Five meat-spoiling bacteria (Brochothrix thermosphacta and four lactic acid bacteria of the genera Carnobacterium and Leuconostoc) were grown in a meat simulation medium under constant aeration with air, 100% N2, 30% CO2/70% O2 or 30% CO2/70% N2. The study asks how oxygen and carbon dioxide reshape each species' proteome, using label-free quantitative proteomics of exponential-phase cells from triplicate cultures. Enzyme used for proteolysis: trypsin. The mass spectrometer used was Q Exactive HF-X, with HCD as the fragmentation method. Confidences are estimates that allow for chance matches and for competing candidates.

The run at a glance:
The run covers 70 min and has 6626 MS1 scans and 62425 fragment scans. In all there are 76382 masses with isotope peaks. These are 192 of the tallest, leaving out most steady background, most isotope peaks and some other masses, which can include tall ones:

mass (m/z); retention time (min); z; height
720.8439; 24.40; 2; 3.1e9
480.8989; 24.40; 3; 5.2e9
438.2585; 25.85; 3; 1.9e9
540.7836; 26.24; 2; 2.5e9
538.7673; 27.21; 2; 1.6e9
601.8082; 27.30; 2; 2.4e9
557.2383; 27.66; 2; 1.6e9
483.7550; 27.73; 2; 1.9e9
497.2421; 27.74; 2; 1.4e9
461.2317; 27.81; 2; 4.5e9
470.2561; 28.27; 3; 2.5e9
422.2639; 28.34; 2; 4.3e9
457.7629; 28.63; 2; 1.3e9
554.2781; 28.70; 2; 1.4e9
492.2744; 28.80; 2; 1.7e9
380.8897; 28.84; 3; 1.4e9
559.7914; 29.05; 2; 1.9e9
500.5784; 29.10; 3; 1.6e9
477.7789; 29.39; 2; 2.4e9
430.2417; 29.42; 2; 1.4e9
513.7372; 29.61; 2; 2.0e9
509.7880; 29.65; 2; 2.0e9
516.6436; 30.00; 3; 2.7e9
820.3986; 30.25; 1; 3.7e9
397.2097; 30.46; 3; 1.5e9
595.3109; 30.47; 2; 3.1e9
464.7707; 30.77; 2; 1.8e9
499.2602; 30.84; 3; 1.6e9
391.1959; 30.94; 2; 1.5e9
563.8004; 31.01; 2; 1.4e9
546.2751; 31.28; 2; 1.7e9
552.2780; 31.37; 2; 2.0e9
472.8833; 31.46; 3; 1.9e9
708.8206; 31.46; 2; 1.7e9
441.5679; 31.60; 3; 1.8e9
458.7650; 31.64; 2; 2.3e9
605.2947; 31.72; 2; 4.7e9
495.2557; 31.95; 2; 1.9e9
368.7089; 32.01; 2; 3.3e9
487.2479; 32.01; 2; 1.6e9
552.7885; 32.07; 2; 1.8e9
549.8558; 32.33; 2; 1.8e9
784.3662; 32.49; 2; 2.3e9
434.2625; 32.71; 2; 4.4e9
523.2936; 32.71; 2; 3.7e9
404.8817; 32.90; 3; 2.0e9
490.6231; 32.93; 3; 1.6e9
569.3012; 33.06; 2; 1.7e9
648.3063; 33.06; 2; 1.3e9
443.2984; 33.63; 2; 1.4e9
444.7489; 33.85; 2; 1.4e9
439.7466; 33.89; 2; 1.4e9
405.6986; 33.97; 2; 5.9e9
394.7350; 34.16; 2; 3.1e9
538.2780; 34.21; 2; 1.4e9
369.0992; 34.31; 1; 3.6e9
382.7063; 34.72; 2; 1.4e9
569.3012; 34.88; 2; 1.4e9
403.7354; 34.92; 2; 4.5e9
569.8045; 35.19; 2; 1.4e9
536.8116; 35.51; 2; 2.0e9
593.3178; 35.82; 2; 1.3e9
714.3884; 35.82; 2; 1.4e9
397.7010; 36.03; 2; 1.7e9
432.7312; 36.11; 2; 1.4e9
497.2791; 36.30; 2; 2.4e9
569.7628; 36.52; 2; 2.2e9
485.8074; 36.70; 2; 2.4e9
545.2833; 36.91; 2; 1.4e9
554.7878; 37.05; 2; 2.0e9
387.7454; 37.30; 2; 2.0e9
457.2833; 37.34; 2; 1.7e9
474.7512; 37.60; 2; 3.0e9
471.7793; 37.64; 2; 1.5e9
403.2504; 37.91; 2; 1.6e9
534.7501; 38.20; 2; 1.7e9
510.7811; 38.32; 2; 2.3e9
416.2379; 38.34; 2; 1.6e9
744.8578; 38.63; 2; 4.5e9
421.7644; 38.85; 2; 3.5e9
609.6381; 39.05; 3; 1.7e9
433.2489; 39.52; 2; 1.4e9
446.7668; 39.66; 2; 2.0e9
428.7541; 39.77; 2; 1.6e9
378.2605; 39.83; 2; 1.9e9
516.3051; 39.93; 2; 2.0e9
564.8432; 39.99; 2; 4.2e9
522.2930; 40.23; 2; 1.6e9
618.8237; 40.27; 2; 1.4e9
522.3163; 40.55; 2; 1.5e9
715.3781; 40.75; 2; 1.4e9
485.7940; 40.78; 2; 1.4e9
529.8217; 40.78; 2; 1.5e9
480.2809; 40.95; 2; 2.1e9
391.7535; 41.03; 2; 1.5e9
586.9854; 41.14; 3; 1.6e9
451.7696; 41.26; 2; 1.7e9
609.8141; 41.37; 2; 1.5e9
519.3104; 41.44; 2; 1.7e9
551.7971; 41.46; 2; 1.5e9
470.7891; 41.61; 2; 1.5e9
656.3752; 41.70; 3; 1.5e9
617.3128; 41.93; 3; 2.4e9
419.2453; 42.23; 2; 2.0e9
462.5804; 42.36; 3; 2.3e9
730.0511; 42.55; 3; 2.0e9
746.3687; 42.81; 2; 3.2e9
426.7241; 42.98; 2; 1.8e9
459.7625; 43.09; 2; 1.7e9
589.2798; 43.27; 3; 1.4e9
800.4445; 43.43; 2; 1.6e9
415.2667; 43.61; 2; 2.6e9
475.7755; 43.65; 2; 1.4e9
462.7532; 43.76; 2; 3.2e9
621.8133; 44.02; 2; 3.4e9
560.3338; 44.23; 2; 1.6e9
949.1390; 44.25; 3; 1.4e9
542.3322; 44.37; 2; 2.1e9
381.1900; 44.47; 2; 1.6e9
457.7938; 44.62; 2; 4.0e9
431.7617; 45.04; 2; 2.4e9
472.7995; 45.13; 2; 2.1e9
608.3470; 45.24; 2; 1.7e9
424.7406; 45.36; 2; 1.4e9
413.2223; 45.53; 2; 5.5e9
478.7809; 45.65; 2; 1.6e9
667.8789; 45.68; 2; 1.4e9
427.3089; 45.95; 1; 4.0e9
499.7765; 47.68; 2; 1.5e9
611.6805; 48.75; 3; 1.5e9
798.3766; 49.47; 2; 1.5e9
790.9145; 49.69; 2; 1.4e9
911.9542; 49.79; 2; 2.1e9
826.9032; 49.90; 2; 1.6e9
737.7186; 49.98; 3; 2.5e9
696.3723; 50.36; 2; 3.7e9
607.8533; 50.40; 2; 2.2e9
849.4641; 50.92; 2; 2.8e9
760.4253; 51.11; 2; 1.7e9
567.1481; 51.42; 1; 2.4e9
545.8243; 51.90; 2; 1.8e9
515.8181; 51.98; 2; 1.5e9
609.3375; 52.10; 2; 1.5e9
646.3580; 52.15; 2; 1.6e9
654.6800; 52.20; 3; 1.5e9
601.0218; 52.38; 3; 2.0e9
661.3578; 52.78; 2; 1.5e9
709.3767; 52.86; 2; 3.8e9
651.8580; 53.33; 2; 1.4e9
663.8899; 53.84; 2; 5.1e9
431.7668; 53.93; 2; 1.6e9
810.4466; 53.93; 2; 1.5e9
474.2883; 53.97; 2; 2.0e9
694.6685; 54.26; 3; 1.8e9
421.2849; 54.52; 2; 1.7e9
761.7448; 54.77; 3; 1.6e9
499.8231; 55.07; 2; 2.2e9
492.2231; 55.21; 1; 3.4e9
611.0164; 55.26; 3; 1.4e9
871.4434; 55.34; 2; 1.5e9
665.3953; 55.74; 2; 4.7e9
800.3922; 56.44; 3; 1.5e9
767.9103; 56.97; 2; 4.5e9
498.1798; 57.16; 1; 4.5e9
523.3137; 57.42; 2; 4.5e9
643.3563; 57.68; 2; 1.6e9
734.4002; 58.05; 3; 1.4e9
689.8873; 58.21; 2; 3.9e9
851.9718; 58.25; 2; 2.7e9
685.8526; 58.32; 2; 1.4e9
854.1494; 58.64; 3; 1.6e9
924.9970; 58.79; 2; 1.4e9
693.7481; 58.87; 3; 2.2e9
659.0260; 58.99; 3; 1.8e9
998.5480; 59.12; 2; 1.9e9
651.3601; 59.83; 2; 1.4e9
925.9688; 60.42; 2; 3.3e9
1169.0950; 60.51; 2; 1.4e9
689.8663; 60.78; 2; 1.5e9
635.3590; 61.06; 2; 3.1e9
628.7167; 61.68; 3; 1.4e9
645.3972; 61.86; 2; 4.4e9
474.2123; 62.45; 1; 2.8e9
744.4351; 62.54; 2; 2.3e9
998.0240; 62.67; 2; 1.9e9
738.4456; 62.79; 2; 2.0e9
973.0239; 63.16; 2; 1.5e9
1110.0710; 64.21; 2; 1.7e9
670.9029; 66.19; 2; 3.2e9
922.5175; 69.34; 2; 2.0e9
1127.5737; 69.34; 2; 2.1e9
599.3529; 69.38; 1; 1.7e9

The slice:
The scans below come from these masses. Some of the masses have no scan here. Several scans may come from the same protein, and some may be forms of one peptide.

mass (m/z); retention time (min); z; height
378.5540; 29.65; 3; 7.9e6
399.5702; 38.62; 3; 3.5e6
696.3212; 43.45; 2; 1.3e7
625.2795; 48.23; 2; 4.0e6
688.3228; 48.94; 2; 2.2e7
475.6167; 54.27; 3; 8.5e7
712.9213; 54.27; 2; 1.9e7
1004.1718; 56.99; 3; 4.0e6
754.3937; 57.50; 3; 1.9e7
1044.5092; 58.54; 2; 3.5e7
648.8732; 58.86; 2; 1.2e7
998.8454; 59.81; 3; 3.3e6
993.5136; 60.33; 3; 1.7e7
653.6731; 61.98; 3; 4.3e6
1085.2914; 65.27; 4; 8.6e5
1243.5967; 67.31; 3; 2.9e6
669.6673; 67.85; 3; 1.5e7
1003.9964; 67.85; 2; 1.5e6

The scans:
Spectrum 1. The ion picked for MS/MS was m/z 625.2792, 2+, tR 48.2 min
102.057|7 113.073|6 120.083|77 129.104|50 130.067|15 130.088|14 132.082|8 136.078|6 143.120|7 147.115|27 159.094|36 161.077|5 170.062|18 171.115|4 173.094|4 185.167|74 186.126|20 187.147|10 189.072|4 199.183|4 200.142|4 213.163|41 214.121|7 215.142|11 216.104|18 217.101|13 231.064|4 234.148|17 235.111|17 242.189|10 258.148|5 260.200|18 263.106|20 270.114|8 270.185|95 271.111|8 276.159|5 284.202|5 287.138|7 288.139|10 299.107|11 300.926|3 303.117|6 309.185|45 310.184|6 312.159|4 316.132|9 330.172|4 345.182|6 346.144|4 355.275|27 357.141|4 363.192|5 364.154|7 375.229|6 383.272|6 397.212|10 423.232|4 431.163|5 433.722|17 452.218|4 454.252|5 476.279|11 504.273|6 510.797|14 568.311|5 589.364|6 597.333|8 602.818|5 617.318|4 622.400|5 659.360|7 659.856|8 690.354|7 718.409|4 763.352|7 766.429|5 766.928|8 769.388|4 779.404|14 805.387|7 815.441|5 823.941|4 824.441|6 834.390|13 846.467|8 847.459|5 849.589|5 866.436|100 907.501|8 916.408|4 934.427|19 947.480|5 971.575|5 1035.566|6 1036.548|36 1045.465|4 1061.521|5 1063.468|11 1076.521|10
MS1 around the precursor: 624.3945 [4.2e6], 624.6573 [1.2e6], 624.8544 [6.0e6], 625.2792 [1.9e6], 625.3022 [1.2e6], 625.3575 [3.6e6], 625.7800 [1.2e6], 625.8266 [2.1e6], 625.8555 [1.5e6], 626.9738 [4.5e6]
Peptide call: WEEDWEDIK
Posterior probability: 0.90
Other possibilities: nothing close
Peak assignments: 147.115 (y1), 260.200 (y2), 375.229 (y3), 504.273 (y4), 690.354 (y5), 805.387 (y6), 934.427 (y7), 1063.468 (y8), 316.132 (b2), 129.104 (y1-18), 130.088 (y1-17), 242.189 (y2-18), 1045.465 (y8-18), 288.139 (a2), 102.057 (immonium E), 159.094 (immonium W)
Looks chimeric with: VIGLPGDSISYK/2 at m/z 624.86, with 213.163 (b2), 270.185 (b3), 383.272 (b4), 397.212 (y3), 597.333 (y5), 769.388 (y7), 866.436 (y8), 1036.548 (y10)

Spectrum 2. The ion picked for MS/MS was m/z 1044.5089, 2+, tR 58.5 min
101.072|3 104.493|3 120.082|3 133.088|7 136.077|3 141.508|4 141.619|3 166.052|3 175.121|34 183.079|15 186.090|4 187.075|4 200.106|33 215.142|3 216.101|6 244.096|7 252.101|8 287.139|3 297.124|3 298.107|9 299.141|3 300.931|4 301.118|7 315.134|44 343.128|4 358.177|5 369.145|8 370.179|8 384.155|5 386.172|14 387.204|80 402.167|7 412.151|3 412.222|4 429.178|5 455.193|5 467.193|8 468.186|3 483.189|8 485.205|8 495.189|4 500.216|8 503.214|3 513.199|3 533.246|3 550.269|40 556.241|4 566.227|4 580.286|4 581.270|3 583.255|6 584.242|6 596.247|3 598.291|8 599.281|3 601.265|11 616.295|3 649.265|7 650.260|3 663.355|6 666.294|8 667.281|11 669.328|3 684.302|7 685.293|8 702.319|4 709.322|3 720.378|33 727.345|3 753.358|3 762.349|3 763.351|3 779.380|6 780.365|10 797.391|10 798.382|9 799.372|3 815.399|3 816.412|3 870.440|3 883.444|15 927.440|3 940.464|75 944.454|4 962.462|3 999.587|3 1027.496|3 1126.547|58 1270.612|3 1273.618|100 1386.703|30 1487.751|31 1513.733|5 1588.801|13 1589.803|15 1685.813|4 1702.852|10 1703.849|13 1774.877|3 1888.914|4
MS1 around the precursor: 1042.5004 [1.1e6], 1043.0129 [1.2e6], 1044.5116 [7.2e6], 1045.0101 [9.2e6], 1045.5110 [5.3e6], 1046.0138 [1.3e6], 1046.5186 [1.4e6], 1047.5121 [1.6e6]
Peptide call: AQDANTTIFWGYGLYPDR
Posterior probability: 0.99
Other possibilities: nothing close
Peak assignments: 175.121 (y1), 387.204 (y3), 550.269 (y4), 663.355 (y5), 720.378 (y6), 883.444 (y7), 940.464 (y8), 1126.547 (y9), 1273.618 (y10), 1386.703 (y11), 1487.751 (y12), 1588.801 (y13), 1702.852 (y14), 1888.914 (y16), 200.106 (b2), 315.134 (b3), 386.172 (b4), 500.216 (b5), 601.265 (b6), 702.319 (b7), 815.399 (b8), 962.462 (b9), 370.179 (y3-17), 533.246 (y4-17), 1685.813 (y14-17), 183.079 (b2-17), 297.124 (b3-18), 298.107 (b3-17), 369.145 (b4-17), 483.189 (b5-17), 583.255 (b6-18), 584.242 (b6-17), 684.302 (b7-18), 685.293 (b7-17), 797.391 (b8-18), 944.454 (b9-18), 287.139 (a3), 358.177 (a4), 186.090 (int AN), 187.075 (int DA), 215.142 (int TI), 216.101 (int NT), 244.096 (int QD), 301.118 (int DAN), 402.167 (int DANT), 429.178 (int QDAN), 101.072 (immonium Q), 120.082 (immonium F), 136.077 (immonium Y), 1589.803 (y13 M+1), 1703.849 (y14 M+1)

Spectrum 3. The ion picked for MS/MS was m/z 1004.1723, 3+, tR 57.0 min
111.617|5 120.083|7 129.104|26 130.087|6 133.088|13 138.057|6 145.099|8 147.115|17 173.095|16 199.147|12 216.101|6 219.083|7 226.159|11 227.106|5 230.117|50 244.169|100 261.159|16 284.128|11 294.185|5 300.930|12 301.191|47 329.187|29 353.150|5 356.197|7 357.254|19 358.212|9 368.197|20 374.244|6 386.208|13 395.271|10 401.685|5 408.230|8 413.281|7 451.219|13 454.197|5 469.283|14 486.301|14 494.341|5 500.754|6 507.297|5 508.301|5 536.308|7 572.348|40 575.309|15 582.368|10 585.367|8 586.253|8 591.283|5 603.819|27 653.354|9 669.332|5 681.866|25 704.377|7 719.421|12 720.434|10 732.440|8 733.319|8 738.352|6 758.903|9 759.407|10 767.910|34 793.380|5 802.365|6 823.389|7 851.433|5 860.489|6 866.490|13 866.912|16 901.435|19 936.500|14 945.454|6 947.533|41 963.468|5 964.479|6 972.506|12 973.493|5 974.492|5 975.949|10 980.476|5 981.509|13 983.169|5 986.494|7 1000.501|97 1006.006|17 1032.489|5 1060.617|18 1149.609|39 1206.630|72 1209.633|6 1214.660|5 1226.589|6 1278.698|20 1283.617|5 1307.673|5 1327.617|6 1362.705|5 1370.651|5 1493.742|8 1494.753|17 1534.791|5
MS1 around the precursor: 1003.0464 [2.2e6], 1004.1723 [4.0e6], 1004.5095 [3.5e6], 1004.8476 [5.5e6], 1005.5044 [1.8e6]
Peptide call: AM[Oxidation]SDRPQVVPEGSTNFAM[Oxidation]ISQFVEIPK
Posterior probability: 0.99
Other possibilities: nothing close
Peak assignments: 147.115 (y1), 244.169 (y2), 357.254 (y3), 486.301 (y4), 585.367 (y5), 732.440 (y6), 860.489 (y7), 947.533 (y8), 1060.617 (y9), 1278.698 (y11), 1006.006 (y18^2), 219.083 (b2), 802.365 (b7), 401.685 (b7^2), 901.435 (b8), 451.219 (b8^2), 1000.501 (b9), 500.754 (b9^2), 1226.589 (b11), 1283.617 (b12), 1370.651 (b13), 793.380 (b15^2), 866.912 (b16^2), 975.949 (b18^2), 1032.489 (b19^2), 1327.617 (b24^2), 129.104 (y1-18), 130.087 (y1-17), 226.159 (y2-18), 358.212 (y6-17^2), 704.377 (y12-18^2), 936.500 (b9-64), 972.506 (a9), 284.128 (int PEG), 329.187 (int ISQ), 586.253 (int PEGSTN), 120.083 (immonium F)

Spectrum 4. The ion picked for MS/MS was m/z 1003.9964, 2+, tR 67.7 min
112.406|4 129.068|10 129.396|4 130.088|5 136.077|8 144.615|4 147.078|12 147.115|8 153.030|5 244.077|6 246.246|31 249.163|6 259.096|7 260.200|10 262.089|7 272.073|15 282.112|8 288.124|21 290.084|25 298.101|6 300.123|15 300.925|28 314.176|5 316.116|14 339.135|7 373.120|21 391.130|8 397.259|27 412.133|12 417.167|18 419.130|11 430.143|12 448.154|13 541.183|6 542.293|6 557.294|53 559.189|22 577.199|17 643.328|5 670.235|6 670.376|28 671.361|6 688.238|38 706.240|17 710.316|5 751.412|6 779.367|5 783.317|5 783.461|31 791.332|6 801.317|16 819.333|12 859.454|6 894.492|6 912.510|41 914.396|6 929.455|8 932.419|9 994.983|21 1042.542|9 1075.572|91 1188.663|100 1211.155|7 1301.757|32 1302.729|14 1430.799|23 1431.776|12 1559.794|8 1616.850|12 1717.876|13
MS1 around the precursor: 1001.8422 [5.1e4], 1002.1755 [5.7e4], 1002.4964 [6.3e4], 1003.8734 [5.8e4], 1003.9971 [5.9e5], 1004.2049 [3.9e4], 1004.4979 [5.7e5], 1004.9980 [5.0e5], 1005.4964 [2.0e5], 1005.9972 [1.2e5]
Peptide call: EC[Carbamidomethyl]TGEEILYELIC[Carbamidomethyl]HLK
Posterior probability: 0.99
Other possibilities: nothing close
Peak assignments: 147.115 (y1), 260.200 (y2), 397.259 (y3), 557.294 (y4), 670.376 (y5), 783.461 (y6), 912.510 (y7), 1075.572 (y8), 1188.663 (y9), 1301.757 (y10), 1430.799 (y11), 1616.850 (y13), 859.454 (y14^2), 290.084 (b2), 391.130 (b3), 448.154 (b4), 577.199 (b5), 706.240 (b6), 819.333 (b7), 932.419 (b8), 130.088 (y1-17), 894.492 (y7-18), 272.073 (b2-18), 373.120 (b3-18), 430.143 (b4-18), 559.189 (b5-18), 688.238 (b6-18), 801.317 (b7-18), 914.396 (b8-18), 262.089 (a2), 791.332 (a7), 994.983 (p-18^2), 259.096 (int EE), 288.124 (int TGE), 298.101 (int C[Carbamidomethyl]H), 316.116 (int GEE), 417.167 (int TGEE), 136.077 (immonium Y)

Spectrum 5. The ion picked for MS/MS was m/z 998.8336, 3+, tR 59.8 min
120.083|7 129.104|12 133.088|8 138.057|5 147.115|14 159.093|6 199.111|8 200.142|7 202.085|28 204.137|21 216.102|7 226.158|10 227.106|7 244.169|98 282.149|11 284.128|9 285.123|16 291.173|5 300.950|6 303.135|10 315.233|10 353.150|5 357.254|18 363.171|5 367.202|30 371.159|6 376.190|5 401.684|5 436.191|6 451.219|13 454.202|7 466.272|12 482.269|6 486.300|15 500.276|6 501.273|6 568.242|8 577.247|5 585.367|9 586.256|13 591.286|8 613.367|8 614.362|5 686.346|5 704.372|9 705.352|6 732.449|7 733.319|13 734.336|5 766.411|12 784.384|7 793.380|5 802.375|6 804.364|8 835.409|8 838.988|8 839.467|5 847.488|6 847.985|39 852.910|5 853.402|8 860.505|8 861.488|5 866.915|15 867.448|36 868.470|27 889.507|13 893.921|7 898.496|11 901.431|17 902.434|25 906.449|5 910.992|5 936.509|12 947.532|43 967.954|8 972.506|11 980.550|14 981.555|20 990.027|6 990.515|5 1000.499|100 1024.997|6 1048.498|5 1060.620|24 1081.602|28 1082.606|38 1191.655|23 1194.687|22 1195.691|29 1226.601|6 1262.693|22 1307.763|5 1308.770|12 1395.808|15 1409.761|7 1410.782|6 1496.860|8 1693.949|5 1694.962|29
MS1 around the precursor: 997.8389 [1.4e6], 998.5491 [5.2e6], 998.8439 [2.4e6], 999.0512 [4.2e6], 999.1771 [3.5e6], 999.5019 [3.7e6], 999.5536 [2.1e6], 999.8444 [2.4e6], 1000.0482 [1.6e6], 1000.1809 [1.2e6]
Relative to scan 3, the neutral mass is about 16.02 Da lighter. The peaks in common include that scan's y1, y2, y3, y4, y5, y7, y8 and y9. Shifted by that mass, divided by the ion's charge: that scan's b18^2 to 967.954, y11 to 1262.693.
Peptide call: AM[Oxidation]SDRPQVVPEGSTNFAMISQFVEIPK
Posterior probability: 0.90
Other possibilities: nothing close
Peak assignments: 147.115 (y1), 244.169 (y2), 357.254 (y3), 486.300 (y4), 585.367 (y5), 860.505 (y7), 947.532 (y8), 1060.620 (y9), 1191.655 (y10), 1262.693 (y11), 1409.761 (y12), 577.247 (b5), 401.684 (b7^2), 901.431 (b8), 451.219 (b8^2), 1000.499 (b9), 1226.601 (b11), 793.380 (b15^2), 866.915 (b16^2), 902.434 (b17^2), 967.954 (b18^2), 129.104 (y1-18), 226.158 (y2-18), 893.921 (b17-17^2), 972.506 (a9), 284.128 (int PEG), 363.171 (int TNF), 371.159 (int PEGS), 376.190 (int FVE), 586.256 (int PEGSTN), 120.083 (immonium F)
Looks chimeric with: NSTPTTSLLTITSNVVYGK/2 at m/z 998.55, with 202.085 (b2), 204.137 (y2), 303.135 (b3), 367.202 (y3), 466.272 (y4), 980.550 (y9), 1081.602 (y10), 1194.687 (y11), 1693.949 (y16)

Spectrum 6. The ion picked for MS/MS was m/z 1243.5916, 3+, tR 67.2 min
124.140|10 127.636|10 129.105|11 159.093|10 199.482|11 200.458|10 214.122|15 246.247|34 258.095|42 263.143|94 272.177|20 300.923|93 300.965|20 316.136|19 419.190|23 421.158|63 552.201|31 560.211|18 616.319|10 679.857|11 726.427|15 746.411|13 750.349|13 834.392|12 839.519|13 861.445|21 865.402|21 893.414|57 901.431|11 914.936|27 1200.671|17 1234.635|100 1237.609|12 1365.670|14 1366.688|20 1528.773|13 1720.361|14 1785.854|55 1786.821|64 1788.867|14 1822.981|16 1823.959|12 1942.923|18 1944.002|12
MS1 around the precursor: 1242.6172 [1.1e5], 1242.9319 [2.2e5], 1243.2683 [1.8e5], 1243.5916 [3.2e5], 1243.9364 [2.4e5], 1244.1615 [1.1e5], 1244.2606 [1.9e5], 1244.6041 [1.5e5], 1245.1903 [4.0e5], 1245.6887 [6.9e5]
Peptide call: WEEDWEDIKADVVNVIPC[Carbamidomethyl]YMPYIDAQFQPR via the M+2 peak
Posterior probability: 0.55
Other possibilities: WEEDWEDIKADVVN[Deamidated]VIPC[Carbamidomethyl]YMPYIDAQFQPR via the M+1 peak, probability 0.05; something else, probability 0.40
Peak assignments for the leading candidate: 272.177 (y2), 746.411 (y6), 861.445 (y7), 1234.635 (y10), 1365.670 (y11), 1528.773 (y12), 1785.854 (y14), 893.414 (y14^2), 316.136 (b2), 560.211 (b4), 865.402 (b14^2), 914.936 (b15^2), 421.158 (int PC[Carbamidomethyl]Y), 552.201 (int PC[Carbamidomethyl]YM), 159.093 (immonium W)

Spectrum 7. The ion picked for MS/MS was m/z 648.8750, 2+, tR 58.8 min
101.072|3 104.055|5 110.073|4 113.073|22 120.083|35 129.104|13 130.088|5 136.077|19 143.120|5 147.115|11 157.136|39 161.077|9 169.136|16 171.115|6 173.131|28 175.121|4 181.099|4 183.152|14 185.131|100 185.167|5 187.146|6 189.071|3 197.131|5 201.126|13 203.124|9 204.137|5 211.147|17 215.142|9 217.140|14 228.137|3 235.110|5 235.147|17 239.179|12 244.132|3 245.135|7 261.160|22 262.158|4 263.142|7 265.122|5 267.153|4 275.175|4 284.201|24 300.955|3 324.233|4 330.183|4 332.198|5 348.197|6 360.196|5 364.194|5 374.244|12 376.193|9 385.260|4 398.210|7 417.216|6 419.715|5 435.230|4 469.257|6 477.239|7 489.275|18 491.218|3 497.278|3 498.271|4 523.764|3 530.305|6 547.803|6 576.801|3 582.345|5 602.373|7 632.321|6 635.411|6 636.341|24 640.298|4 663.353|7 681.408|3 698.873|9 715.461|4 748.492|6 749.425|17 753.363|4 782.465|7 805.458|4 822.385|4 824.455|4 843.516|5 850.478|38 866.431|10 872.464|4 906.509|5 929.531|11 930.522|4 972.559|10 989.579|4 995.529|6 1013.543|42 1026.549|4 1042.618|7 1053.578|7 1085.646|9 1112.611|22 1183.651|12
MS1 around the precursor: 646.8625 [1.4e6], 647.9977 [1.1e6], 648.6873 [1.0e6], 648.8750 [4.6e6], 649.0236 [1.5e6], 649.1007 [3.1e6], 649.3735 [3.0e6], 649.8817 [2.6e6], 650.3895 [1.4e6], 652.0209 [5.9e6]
Peptide call: IAVYTLFDINK
Posterior probability: 0.99
Other possibilities: nothing close
Peak assignments: 147.115 (y1), 261.160 (y2), 374.244 (y3), 489.275 (y4), 636.341 (y5), 749.425 (y6), 850.478 (y7), 1013.543 (y8), 1112.611 (y9), 1183.651 (y10), 185.131 (b2), 284.201 (b3), 129.104 (y1-18), 130.088 (y1-17), 244.132 (y2-17), 995.529 (y8-18), 498.271 (y8-18^2), 547.803 (y9-18^2), 530.305 (b5-18), 157.136 (a2), 143.120 (int AV-28), 171.115 (int AV), 187.146 (int TL-28), 197.131 (int TL-18), 215.142 (int TL), 228.137 (int IN), 235.147 (int VY-28), 263.142 (int VY), 265.122 (int YT), 364.194 (int VYT), 376.193 (int LFD), 477.239 (int TLFD), 120.083 (immonium F), 136.077 (immonium Y)
Looks chimeric with: SIFSIAGEITTHAQAAAAGK/3 at m/z 648.69, with 201.126 (b2), 204.137 (y2), 275.175 (y3), 348.197 (b3), 435.230 (b4), 1026.549 (y11)

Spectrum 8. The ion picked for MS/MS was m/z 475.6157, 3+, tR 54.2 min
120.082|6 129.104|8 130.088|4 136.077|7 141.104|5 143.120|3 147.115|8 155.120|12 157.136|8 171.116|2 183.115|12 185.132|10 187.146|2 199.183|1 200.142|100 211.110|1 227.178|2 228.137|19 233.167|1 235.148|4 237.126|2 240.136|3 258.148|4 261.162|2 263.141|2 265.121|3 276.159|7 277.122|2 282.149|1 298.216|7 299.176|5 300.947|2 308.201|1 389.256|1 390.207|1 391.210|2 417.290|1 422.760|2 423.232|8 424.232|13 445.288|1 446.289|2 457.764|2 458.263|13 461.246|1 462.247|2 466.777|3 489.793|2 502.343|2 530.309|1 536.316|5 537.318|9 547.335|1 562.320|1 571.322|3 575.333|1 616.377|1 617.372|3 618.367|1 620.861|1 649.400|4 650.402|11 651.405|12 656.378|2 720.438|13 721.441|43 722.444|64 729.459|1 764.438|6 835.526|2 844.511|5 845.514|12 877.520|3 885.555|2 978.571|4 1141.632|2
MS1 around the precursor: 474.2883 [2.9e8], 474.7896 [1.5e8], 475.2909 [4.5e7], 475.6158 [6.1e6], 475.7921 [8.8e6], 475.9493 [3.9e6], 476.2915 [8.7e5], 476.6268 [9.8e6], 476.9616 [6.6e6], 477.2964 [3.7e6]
Compared with scan 7, the neutral mass is about 128.09 Da heavier. The peaks in common include scan 7's b2 and y1. Moved by the same mass: scan 7's y2 to 389.256 (y3 here), y3 to 502.343 (y4 here), y4 to 617.372 (y5 here), y5 to 764.438 (y6 here), y6 to 877.520 (y7 here).
Peptide call: IAVYTLFDINKK
Posterior probability: 0.90
Other possibilities: nothing close
Peak assignments: 147.115 (y1), 389.256 (y3), 502.343 (y4), 617.372 (y5), 764.438 (y6), 877.520 (y7), 978.571 (y8), 489.793 (y8^2), 1141.632 (y9), 571.322 (y9^2), 620.861 (y10^2), 656.378 (y11^2), 185.132 (b2), 129.104 (y1-18), 130.088 (y1-17), 562.320 (y9-18^2), 530.309 (b5-18), 157.136 (a2), 120.082 (immonium F), 136.077 (immonium Y)
Looks chimeric with: NIALLFEK/2 at m/z 474.29, with 228.137 (b2), 276.159 (y2), 299.176 (b3), 423.232 (y3), 536.316 (y4), 649.400 (y5), 720.438 (y6)

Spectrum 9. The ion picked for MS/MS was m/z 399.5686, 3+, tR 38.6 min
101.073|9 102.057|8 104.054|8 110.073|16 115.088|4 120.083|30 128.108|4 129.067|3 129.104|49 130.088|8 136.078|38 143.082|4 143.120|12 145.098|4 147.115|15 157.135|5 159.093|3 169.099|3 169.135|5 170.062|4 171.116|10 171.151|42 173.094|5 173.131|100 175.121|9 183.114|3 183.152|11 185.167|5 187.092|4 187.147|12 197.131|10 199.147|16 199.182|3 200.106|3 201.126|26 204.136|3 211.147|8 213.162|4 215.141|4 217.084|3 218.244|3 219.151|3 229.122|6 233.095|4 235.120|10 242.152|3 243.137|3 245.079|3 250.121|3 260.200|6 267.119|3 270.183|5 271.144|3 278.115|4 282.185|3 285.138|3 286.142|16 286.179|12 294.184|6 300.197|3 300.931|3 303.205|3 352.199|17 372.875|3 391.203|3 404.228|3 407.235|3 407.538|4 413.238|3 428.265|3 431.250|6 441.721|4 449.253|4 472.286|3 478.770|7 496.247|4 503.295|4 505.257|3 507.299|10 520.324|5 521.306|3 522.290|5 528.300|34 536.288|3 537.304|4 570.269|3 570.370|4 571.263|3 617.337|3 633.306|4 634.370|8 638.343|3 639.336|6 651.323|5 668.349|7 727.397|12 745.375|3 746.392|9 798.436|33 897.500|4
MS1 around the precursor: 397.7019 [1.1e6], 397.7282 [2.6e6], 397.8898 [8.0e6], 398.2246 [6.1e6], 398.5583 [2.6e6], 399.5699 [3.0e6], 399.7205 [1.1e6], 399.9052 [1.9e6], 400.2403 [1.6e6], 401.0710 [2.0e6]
Peptide call: SIVVAAQPHFK
Posterior probability: 0.99
Other possibilities: nothing close
Peak assignments: 147.115 (y1), 294.184 (y2), 431.250 (y3), 528.300 (y4), 727.397 (y6), 798.436 (y7), 897.500 (y8), 449.253 (y8^2), 201.126 (b2), 300.197 (b3), 129.104 (y1-18), 130.088 (y1-17), 413.238 (y3-18), 639.336 (y5-17), 183.114 (b2-18), 282.185 (b3-18), 173.131 (a2), 242.152 (int VAA), 270.183 (int VVA), 271.144 (int AAQ), 101.073 (immonium Q), 110.073 (immonium H), 120.083 (immonium F)

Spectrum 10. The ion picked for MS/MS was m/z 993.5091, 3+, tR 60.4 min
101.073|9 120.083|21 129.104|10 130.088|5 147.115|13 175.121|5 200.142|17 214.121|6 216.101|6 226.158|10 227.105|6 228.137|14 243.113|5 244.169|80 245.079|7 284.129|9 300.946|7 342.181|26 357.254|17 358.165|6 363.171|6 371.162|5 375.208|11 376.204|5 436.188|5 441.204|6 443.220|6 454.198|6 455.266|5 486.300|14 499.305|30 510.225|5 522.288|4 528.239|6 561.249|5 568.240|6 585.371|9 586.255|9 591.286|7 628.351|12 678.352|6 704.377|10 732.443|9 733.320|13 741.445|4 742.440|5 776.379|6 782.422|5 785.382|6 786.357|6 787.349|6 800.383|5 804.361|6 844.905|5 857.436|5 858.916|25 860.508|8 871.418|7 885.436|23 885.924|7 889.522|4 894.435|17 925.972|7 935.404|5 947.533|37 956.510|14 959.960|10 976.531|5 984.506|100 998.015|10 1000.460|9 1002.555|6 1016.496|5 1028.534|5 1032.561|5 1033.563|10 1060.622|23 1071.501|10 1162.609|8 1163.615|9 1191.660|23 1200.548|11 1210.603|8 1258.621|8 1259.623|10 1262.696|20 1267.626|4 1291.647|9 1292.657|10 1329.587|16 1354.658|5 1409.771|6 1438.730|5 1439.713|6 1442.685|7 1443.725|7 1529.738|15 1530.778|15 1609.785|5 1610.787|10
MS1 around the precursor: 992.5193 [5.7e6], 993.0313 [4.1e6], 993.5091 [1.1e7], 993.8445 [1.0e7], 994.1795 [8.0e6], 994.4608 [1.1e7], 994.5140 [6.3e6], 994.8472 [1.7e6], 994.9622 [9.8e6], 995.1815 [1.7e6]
Against scan 5, the neutral mass is about 15.97 Da lighter. Recurring here: that scan's y4, y5, y7, y8, y9, y10, y11 and y12. Moved by the same mass, divided by the ion's charge: scan 5's b9 to 984.506, b11 to 1210.603, b15^2 to 785.382, b16^2 to 858.916, b17^2 to 894.435.
Peptide call: AMSDRPQVVPEGSTNFAMISQFVEIPK
Posterior probability: 0.99
Other possibilities: nothing close
Peak assignments: 147.115 (y1), 244.169 (y2), 357.254 (y3), 486.300 (y4), 585.371 (y5), 732.443 (y6), 860.508 (y7), 947.533 (y8), 1060.622 (y9), 1191.660 (y10), 1262.696 (y11), 1409.771 (y12), 998.015 (y18^2), 561.249 (b5), 786.357 (b7), 885.436 (b8), 443.220 (b8^2), 984.506 (b9), 1210.603 (b11), 1267.626 (b12), 1354.658 (b13), 785.382 (b15^2), 858.916 (b16^2), 894.435 (b17^2), 959.960 (b18^2), 1016.496 (b19^2), 129.104 (y1-18), 130.088 (y1-17), 226.158 (y2-18), 776.379 (b15-18^2), 885.924 (b17-17^2), 857.436 (a8), 956.510 (a9), 200.142 (int QV-28), 216.101 (int TN), 227.105 (int PE), 228.137 (int QV), 284.129 (int PEG), 363.171 (int TNF), 371.162 (int PEGS), 375.208 (int QFV), 586.255 (int PEGSTN), 101.073 (immonium Q), 120.083 (immonium F)
Looks chimeric with: EDLTSLEEAEAYDMLMK/2 at m/z 994.46, with 245.079 (b2), 358.165 (b3), 522.288 (y4), 800.383 (y6), 871.418 (y7), 1000.460 (y8), 1071.501 (y9), 1200.548 (y10), 1329.587 (y11)

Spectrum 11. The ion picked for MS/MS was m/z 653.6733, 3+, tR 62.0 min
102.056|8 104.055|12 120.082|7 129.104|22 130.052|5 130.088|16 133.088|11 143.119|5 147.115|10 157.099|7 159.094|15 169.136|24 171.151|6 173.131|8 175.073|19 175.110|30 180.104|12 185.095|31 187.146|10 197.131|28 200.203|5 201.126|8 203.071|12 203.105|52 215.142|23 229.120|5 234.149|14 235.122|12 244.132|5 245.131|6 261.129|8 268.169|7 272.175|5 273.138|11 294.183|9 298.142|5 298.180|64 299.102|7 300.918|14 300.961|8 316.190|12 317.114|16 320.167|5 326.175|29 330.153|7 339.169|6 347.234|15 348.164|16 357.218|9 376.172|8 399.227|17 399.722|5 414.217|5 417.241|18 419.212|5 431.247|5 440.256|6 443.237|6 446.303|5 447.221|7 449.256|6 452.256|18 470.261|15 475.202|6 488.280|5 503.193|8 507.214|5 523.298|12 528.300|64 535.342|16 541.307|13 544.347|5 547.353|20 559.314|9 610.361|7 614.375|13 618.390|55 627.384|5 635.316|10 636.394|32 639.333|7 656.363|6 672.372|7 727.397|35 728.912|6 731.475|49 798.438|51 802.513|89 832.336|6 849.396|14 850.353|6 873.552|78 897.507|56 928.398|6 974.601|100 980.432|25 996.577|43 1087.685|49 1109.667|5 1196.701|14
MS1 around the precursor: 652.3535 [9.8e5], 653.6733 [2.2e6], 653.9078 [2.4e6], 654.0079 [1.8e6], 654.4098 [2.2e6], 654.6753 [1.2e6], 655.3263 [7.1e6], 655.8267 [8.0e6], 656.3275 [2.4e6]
Relative to scan 9, the neutral mass is about 762.31 Da heavier. Shared peaks include that scan's y1, y2, y3, y4, y6, y7, y8 and y8^2.
Peptide call: DSNWLM[Oxidation]SIVVAAQPHFK
Posterior probability: 0.99
Other possibilities: nothing close
Peak assignments: 147.115 (y1), 294.183 (y2), 431.247 (y3), 528.300 (y4), 656.363 (y5), 727.397 (y6), 798.438 (y7), 399.722 (y7^2), 897.507 (y8), 449.256 (y8^2), 996.577 (y9), 1109.667 (y10), 1196.701 (y11), 672.372 (y12^2), 728.912 (y13^2), 203.071 (b2), 317.114 (b3), 503.193 (b4), 850.353 (b7), 129.104 (y1-18), 130.088 (y1-17), 414.217 (y3-17), 639.333 (y5-17), 320.167 (y5-17^2), 299.102 (b3-18), 832.336 (b7-18), 175.073 (a2), 475.202 (a4), 330.153 (int LM[Oxidation]S-18), 348.164 (int LM[Oxidation]S), 104.055 (immonium M), 120.082 (immonium F), 159.094 (immonium W)

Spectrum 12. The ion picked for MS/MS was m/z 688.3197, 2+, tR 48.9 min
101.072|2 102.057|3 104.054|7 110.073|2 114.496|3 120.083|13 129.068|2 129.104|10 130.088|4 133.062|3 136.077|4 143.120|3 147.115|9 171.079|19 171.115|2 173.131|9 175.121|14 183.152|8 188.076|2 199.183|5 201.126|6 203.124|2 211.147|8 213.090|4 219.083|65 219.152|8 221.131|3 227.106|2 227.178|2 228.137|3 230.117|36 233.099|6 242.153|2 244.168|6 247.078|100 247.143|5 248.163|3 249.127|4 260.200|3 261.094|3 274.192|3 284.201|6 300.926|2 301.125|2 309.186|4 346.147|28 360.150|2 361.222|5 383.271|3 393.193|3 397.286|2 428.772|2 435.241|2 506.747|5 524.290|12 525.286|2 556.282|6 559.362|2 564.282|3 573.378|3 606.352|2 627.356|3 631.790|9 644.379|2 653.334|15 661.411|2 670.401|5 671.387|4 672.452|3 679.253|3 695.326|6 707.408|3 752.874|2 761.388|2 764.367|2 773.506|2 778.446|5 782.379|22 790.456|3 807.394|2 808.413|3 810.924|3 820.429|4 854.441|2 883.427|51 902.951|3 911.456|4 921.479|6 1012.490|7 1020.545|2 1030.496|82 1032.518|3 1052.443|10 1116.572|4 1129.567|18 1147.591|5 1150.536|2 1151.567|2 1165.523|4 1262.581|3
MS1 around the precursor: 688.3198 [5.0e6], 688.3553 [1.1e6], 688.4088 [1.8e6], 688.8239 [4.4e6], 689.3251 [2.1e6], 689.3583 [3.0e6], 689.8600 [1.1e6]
Peptide call: DMVFTEEYSVR
Posterior probability: 0.90
Other possibilities: nothing close
Peak assignments: 175.121 (y1), 274.192 (y2), 361.222 (y3), 524.290 (y4), 653.334 (y5), 782.379 (y6), 883.427 (y7), 1030.496 (y8), 1129.567 (y9), 247.078 (b2), 346.147 (b3), 764.367 (y6-18), 1012.490 (y8-18), 506.747 (y8-18^2), 556.282 (y9-18^2), 219.083 (a2), 221.131 (int FT-28), 249.127 (int FT), 102.057 (immonium E), 104.054 (immonium M), 120.083 (immonium F), 136.077 (immonium Y)

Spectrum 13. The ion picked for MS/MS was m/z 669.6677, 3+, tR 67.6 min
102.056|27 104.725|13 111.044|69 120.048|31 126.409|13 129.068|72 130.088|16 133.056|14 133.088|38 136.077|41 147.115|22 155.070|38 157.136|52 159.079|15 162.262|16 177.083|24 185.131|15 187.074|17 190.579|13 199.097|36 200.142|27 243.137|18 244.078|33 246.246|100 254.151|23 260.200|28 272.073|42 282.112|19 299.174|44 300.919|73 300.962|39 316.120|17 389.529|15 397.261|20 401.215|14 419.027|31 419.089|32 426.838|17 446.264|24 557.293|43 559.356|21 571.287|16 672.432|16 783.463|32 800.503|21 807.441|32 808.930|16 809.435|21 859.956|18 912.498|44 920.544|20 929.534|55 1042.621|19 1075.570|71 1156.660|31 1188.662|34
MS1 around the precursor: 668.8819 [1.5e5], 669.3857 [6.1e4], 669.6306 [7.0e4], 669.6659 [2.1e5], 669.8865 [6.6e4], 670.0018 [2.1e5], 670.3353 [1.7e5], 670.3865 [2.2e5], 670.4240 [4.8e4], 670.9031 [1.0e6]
The same neutral mass as scan 4, in a different charge state and at about the same time. Recurring here: scan 4's y1, y2, y3, y4, y6, y8 and y9.
Peptide call: EC[Carbamidomethyl]TGEEILYELIC[Carbamidomethyl]HLK
Posterior probability: 0.99
Other possibilities: nothing close
Peak assignments: 147.115 (y1), 260.200 (y2), 397.261 (y3), 557.293 (y4), 783.463 (y6), 1075.570 (y8), 1188.662 (y9), 808.930 (y13^2), 130.088 (y1-17), 272.073 (b2-18), 102.056 (a1), 316.120 (int GEE), 136.077 (immonium Y), 809.435 (y13^2 M+1)

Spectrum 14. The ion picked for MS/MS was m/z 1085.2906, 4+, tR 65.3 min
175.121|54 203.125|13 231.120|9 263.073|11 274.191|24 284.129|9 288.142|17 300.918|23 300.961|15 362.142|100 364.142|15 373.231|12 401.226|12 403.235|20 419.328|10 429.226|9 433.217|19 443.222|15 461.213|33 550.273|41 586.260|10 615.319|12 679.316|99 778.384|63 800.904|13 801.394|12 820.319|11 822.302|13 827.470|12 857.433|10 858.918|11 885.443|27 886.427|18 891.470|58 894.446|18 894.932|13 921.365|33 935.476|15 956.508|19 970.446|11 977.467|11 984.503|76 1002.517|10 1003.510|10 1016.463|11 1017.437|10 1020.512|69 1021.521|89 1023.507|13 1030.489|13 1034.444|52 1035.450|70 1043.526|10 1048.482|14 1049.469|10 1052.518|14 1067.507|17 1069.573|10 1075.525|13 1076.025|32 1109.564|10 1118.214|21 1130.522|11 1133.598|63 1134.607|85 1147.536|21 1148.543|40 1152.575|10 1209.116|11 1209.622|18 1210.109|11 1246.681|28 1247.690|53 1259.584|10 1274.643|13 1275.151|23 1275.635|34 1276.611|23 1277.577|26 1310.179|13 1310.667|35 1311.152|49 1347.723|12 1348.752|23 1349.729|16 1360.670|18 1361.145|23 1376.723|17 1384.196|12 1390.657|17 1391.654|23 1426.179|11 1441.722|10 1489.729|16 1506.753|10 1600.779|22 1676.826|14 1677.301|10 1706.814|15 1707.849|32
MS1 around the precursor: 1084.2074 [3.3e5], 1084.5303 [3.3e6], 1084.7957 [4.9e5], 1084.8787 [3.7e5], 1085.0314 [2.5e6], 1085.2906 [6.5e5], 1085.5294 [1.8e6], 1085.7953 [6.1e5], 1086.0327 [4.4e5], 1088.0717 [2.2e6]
Peptide call: AMSDRPQVVPEGSTNFAMISQFVEIPKDMVFTEEYSVR via the M+3 peak
Posterior probability: 0.75
Other possibilities: AMSDRPQVVPEGSTN[Deamidated]FAMISQFVEIPKDMVFTEEYSVR via the M+2 peak, probability 0.10
Peak assignments for the leading candidate: 175.121 (y1), 274.191 (y2), 1030.489 (y8), 1600.779 (y13), 800.904 (y13^2), 857.433 (y14^2), 1152.575 (y19^2), 1209.116 (y20^2), 1274.643 (y21^2), 1310.179 (y22^2), 1023.507 (y26^3), 885.443 (b8), 443.222 (b8^2), 984.503 (b9), 858.918 (b16^2), 894.446 (b17^2), 433.217 (y7-18^2), 679.316 (y11-18^2), 956.508 (a9), 1209.622 (y20^2 M+1), 1275.151 (y21^2 M+1)

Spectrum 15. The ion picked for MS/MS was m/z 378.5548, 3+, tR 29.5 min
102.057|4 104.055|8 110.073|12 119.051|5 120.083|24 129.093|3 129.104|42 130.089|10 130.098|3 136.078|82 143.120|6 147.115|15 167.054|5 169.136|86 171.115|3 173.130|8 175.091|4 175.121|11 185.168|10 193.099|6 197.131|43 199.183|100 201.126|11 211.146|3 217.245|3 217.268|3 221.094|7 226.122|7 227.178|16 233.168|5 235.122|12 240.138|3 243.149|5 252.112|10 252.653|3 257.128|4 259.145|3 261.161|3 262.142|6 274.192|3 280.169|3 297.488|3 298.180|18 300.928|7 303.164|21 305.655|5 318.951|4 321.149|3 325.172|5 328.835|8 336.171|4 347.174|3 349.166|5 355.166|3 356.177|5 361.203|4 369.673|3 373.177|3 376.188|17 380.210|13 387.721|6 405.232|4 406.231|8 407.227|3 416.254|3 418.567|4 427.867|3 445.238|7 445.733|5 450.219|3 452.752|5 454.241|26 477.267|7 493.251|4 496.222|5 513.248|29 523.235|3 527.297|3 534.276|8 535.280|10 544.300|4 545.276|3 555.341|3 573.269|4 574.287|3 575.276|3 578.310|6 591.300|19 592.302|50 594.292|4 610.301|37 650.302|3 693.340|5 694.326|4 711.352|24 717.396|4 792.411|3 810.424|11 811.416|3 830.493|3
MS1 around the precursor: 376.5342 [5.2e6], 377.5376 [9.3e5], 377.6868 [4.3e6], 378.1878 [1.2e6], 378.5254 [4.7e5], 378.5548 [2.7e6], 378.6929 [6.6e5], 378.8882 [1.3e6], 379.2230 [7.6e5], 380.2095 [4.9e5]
Peptide call: IIPVTPHNKD
Posterior probability: 0.99
Other possibilities: nothing close
Peak assignments: 262.142 (y2), 376.188 (y3), 513.248 (y4), 257.128 (y4^2), 610.301 (y5), 305.655 (y5^2), 711.352 (y6), 356.177 (y6^2), 810.424 (y7), 454.241 (y8^2), 303.164 (y8^3), 227.178 (b2), 496.222 (y4-17), 693.340 (y6-18), 694.326 (y6-17), 347.174 (y6-18^2), 792.411 (y7-18), 445.238 (y8-18^2), 199.183 (a2), 280.169 (int PVT-18), 298.180 (int PVT), 336.171 (int TPH), 349.166 (int PHN), 380.210 (int HNK), 450.219 (int TPHN), 477.267 (int PHNK), 110.073 (immonium H)

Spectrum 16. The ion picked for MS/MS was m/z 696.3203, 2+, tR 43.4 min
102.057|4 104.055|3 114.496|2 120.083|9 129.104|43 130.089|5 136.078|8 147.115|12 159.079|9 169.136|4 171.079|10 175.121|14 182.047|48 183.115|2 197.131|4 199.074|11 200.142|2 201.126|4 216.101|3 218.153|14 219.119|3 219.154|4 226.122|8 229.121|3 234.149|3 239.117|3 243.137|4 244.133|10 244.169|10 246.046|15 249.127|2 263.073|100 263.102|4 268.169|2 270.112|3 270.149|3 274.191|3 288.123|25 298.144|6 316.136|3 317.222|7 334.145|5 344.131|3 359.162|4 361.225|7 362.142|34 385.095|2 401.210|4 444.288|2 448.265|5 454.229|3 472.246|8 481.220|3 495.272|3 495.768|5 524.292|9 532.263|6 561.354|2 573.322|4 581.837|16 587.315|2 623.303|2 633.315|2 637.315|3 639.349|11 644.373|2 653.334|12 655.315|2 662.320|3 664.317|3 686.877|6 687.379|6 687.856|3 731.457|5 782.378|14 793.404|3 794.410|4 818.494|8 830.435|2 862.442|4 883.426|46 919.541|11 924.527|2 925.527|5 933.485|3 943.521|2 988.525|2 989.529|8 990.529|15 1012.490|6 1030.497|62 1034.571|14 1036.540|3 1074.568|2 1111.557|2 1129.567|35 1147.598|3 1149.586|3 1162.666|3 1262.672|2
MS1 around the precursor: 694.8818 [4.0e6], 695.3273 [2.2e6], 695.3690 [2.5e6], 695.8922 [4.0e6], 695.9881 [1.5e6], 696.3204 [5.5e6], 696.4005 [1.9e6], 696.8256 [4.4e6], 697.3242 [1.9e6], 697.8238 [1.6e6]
Against scan 12, the neutral mass is about 16.00 Da heavier. The peaks in common include that scan's y2, y3, y4, y5, y6, y7, y8 and y9. Shifted by that mass: scan 12's b2 to 263.073, b3 to 362.142.
Peptide call: DM[Oxidation]VFTEEYSVR
Posterior probability: 0.99
Other possibilities: nothing close
Peak assignments: 175.121 (y1), 274.191 (y2), 361.225 (y3), 524.292 (y4), 653.334 (y5), 782.378 (y6), 883.426 (y7), 1030.497 (y8), 1129.567 (y9), 263.073 (b2), 362.142 (b3), 1012.490 (y8-18), 1111.557 (y9-18), 199.074 (b2-64), 298.144 (b3-64), 344.131 (b3-18), 334.145 (a3), 664.317 (p-64^2), 249.127 (int FT), 102.057 (immonium E), 104.055 (immonium M), 120.083 (immonium F), 136.078 (immonium Y)
Looks chimeric with: IDKDTSGLLMVAK/2 at m/z 695.89, with 147.115 (y1), 218.153 (y2), 229.121 (b2), 317.222 (y3), 448.265 (y4), 472.246 (b4), 561.354 (y5), 731.457 (y7), 818.494 (y8), 830.435 (b8), 919.541 (y9), 943.521 (b9), 1034.571 (y10), 1074.568 (b10), 1162.666 (y11)

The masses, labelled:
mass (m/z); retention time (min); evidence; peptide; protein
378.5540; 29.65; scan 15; IIPVTPHNKD; Oleate hydratase (A0AAW9K542)
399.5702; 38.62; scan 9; SIVVAAQPHFK; Oleate hydratase (A0AAW9K542)
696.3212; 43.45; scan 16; DM[Oxidation]VFTEEYSVR; Oleate hydratase (A0AAW9K542)
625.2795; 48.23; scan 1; WEEDWEDIK; Oleate hydratase (A0AAW9K542)
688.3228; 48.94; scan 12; DMVFTEEYSVR; Oleate hydratase (A0AAW9K542)
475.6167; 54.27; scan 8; IAVYTLFDINKK; Oleate hydratase (A0AAW9K542)
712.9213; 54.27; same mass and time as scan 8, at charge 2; IAVYTLFDINKK; Oleate hydratase (A0AAW9K542)
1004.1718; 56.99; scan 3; AM[Oxidation]SDRPQVVPEGSTNFAM[Oxidation]ISQFVEIPK; Oleate hydratase (A0AAW9K542)
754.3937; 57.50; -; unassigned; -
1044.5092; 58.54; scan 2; AQDANTTIFWGYGLYPDR; Oleate hydratase (A0AAW9K542)
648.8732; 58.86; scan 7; IAVYTLFDINK; Oleate hydratase (A0AAW9K542)
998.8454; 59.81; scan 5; AM[Oxidation]SDRPQVVPEGSTNFAMISQFVEIPK; Oleate hydratase (A0AAW9K542)
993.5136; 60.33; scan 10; AMSDRPQVVPEGSTNFAMISQFVEIPK; Oleate hydratase (A0AAW9K542)
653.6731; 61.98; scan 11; DSNWLM[Oxidation]SIVVAAQPHFK; Oleate hydratase (A0AAW9K542)
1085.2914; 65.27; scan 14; AMSDRPQVVPEGSTNFAMISQFVEIPKDMVFTEEYSVR via the M+3 peak (uncertain); Oleate hydratase (A0AAW9K542)
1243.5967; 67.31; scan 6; WEEDWEDIKADVVNVIPC[Carbamidomethyl]YMPYIDAQFQPR via the M+2 peak (uncertain); Oleate hydratase (A0AAW9K542), if the peptide is right
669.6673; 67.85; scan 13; EC[Carbamidomethyl]TGEEILYELIC[Carbamidomethyl]HLK; Oleate hydratase (A0AAW9K542)
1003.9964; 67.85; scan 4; EC[Carbamidomethyl]TGEEILYELIC[Carbamidomethyl]HLK; Oleate hydratase (A0AAW9K542)

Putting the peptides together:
- Scans 1, 2, 3, 4, 5, 7, 8, 9, 10, 11, 12, 13, 14, 15 and 16: 11 peptides of Oleate hydratase (RAK27_11635, A0AAW9K542). These scans cover residues 400-434, 445-469, 491-528 and 532-553 of its 566 residues. Scan 6 may belong here too.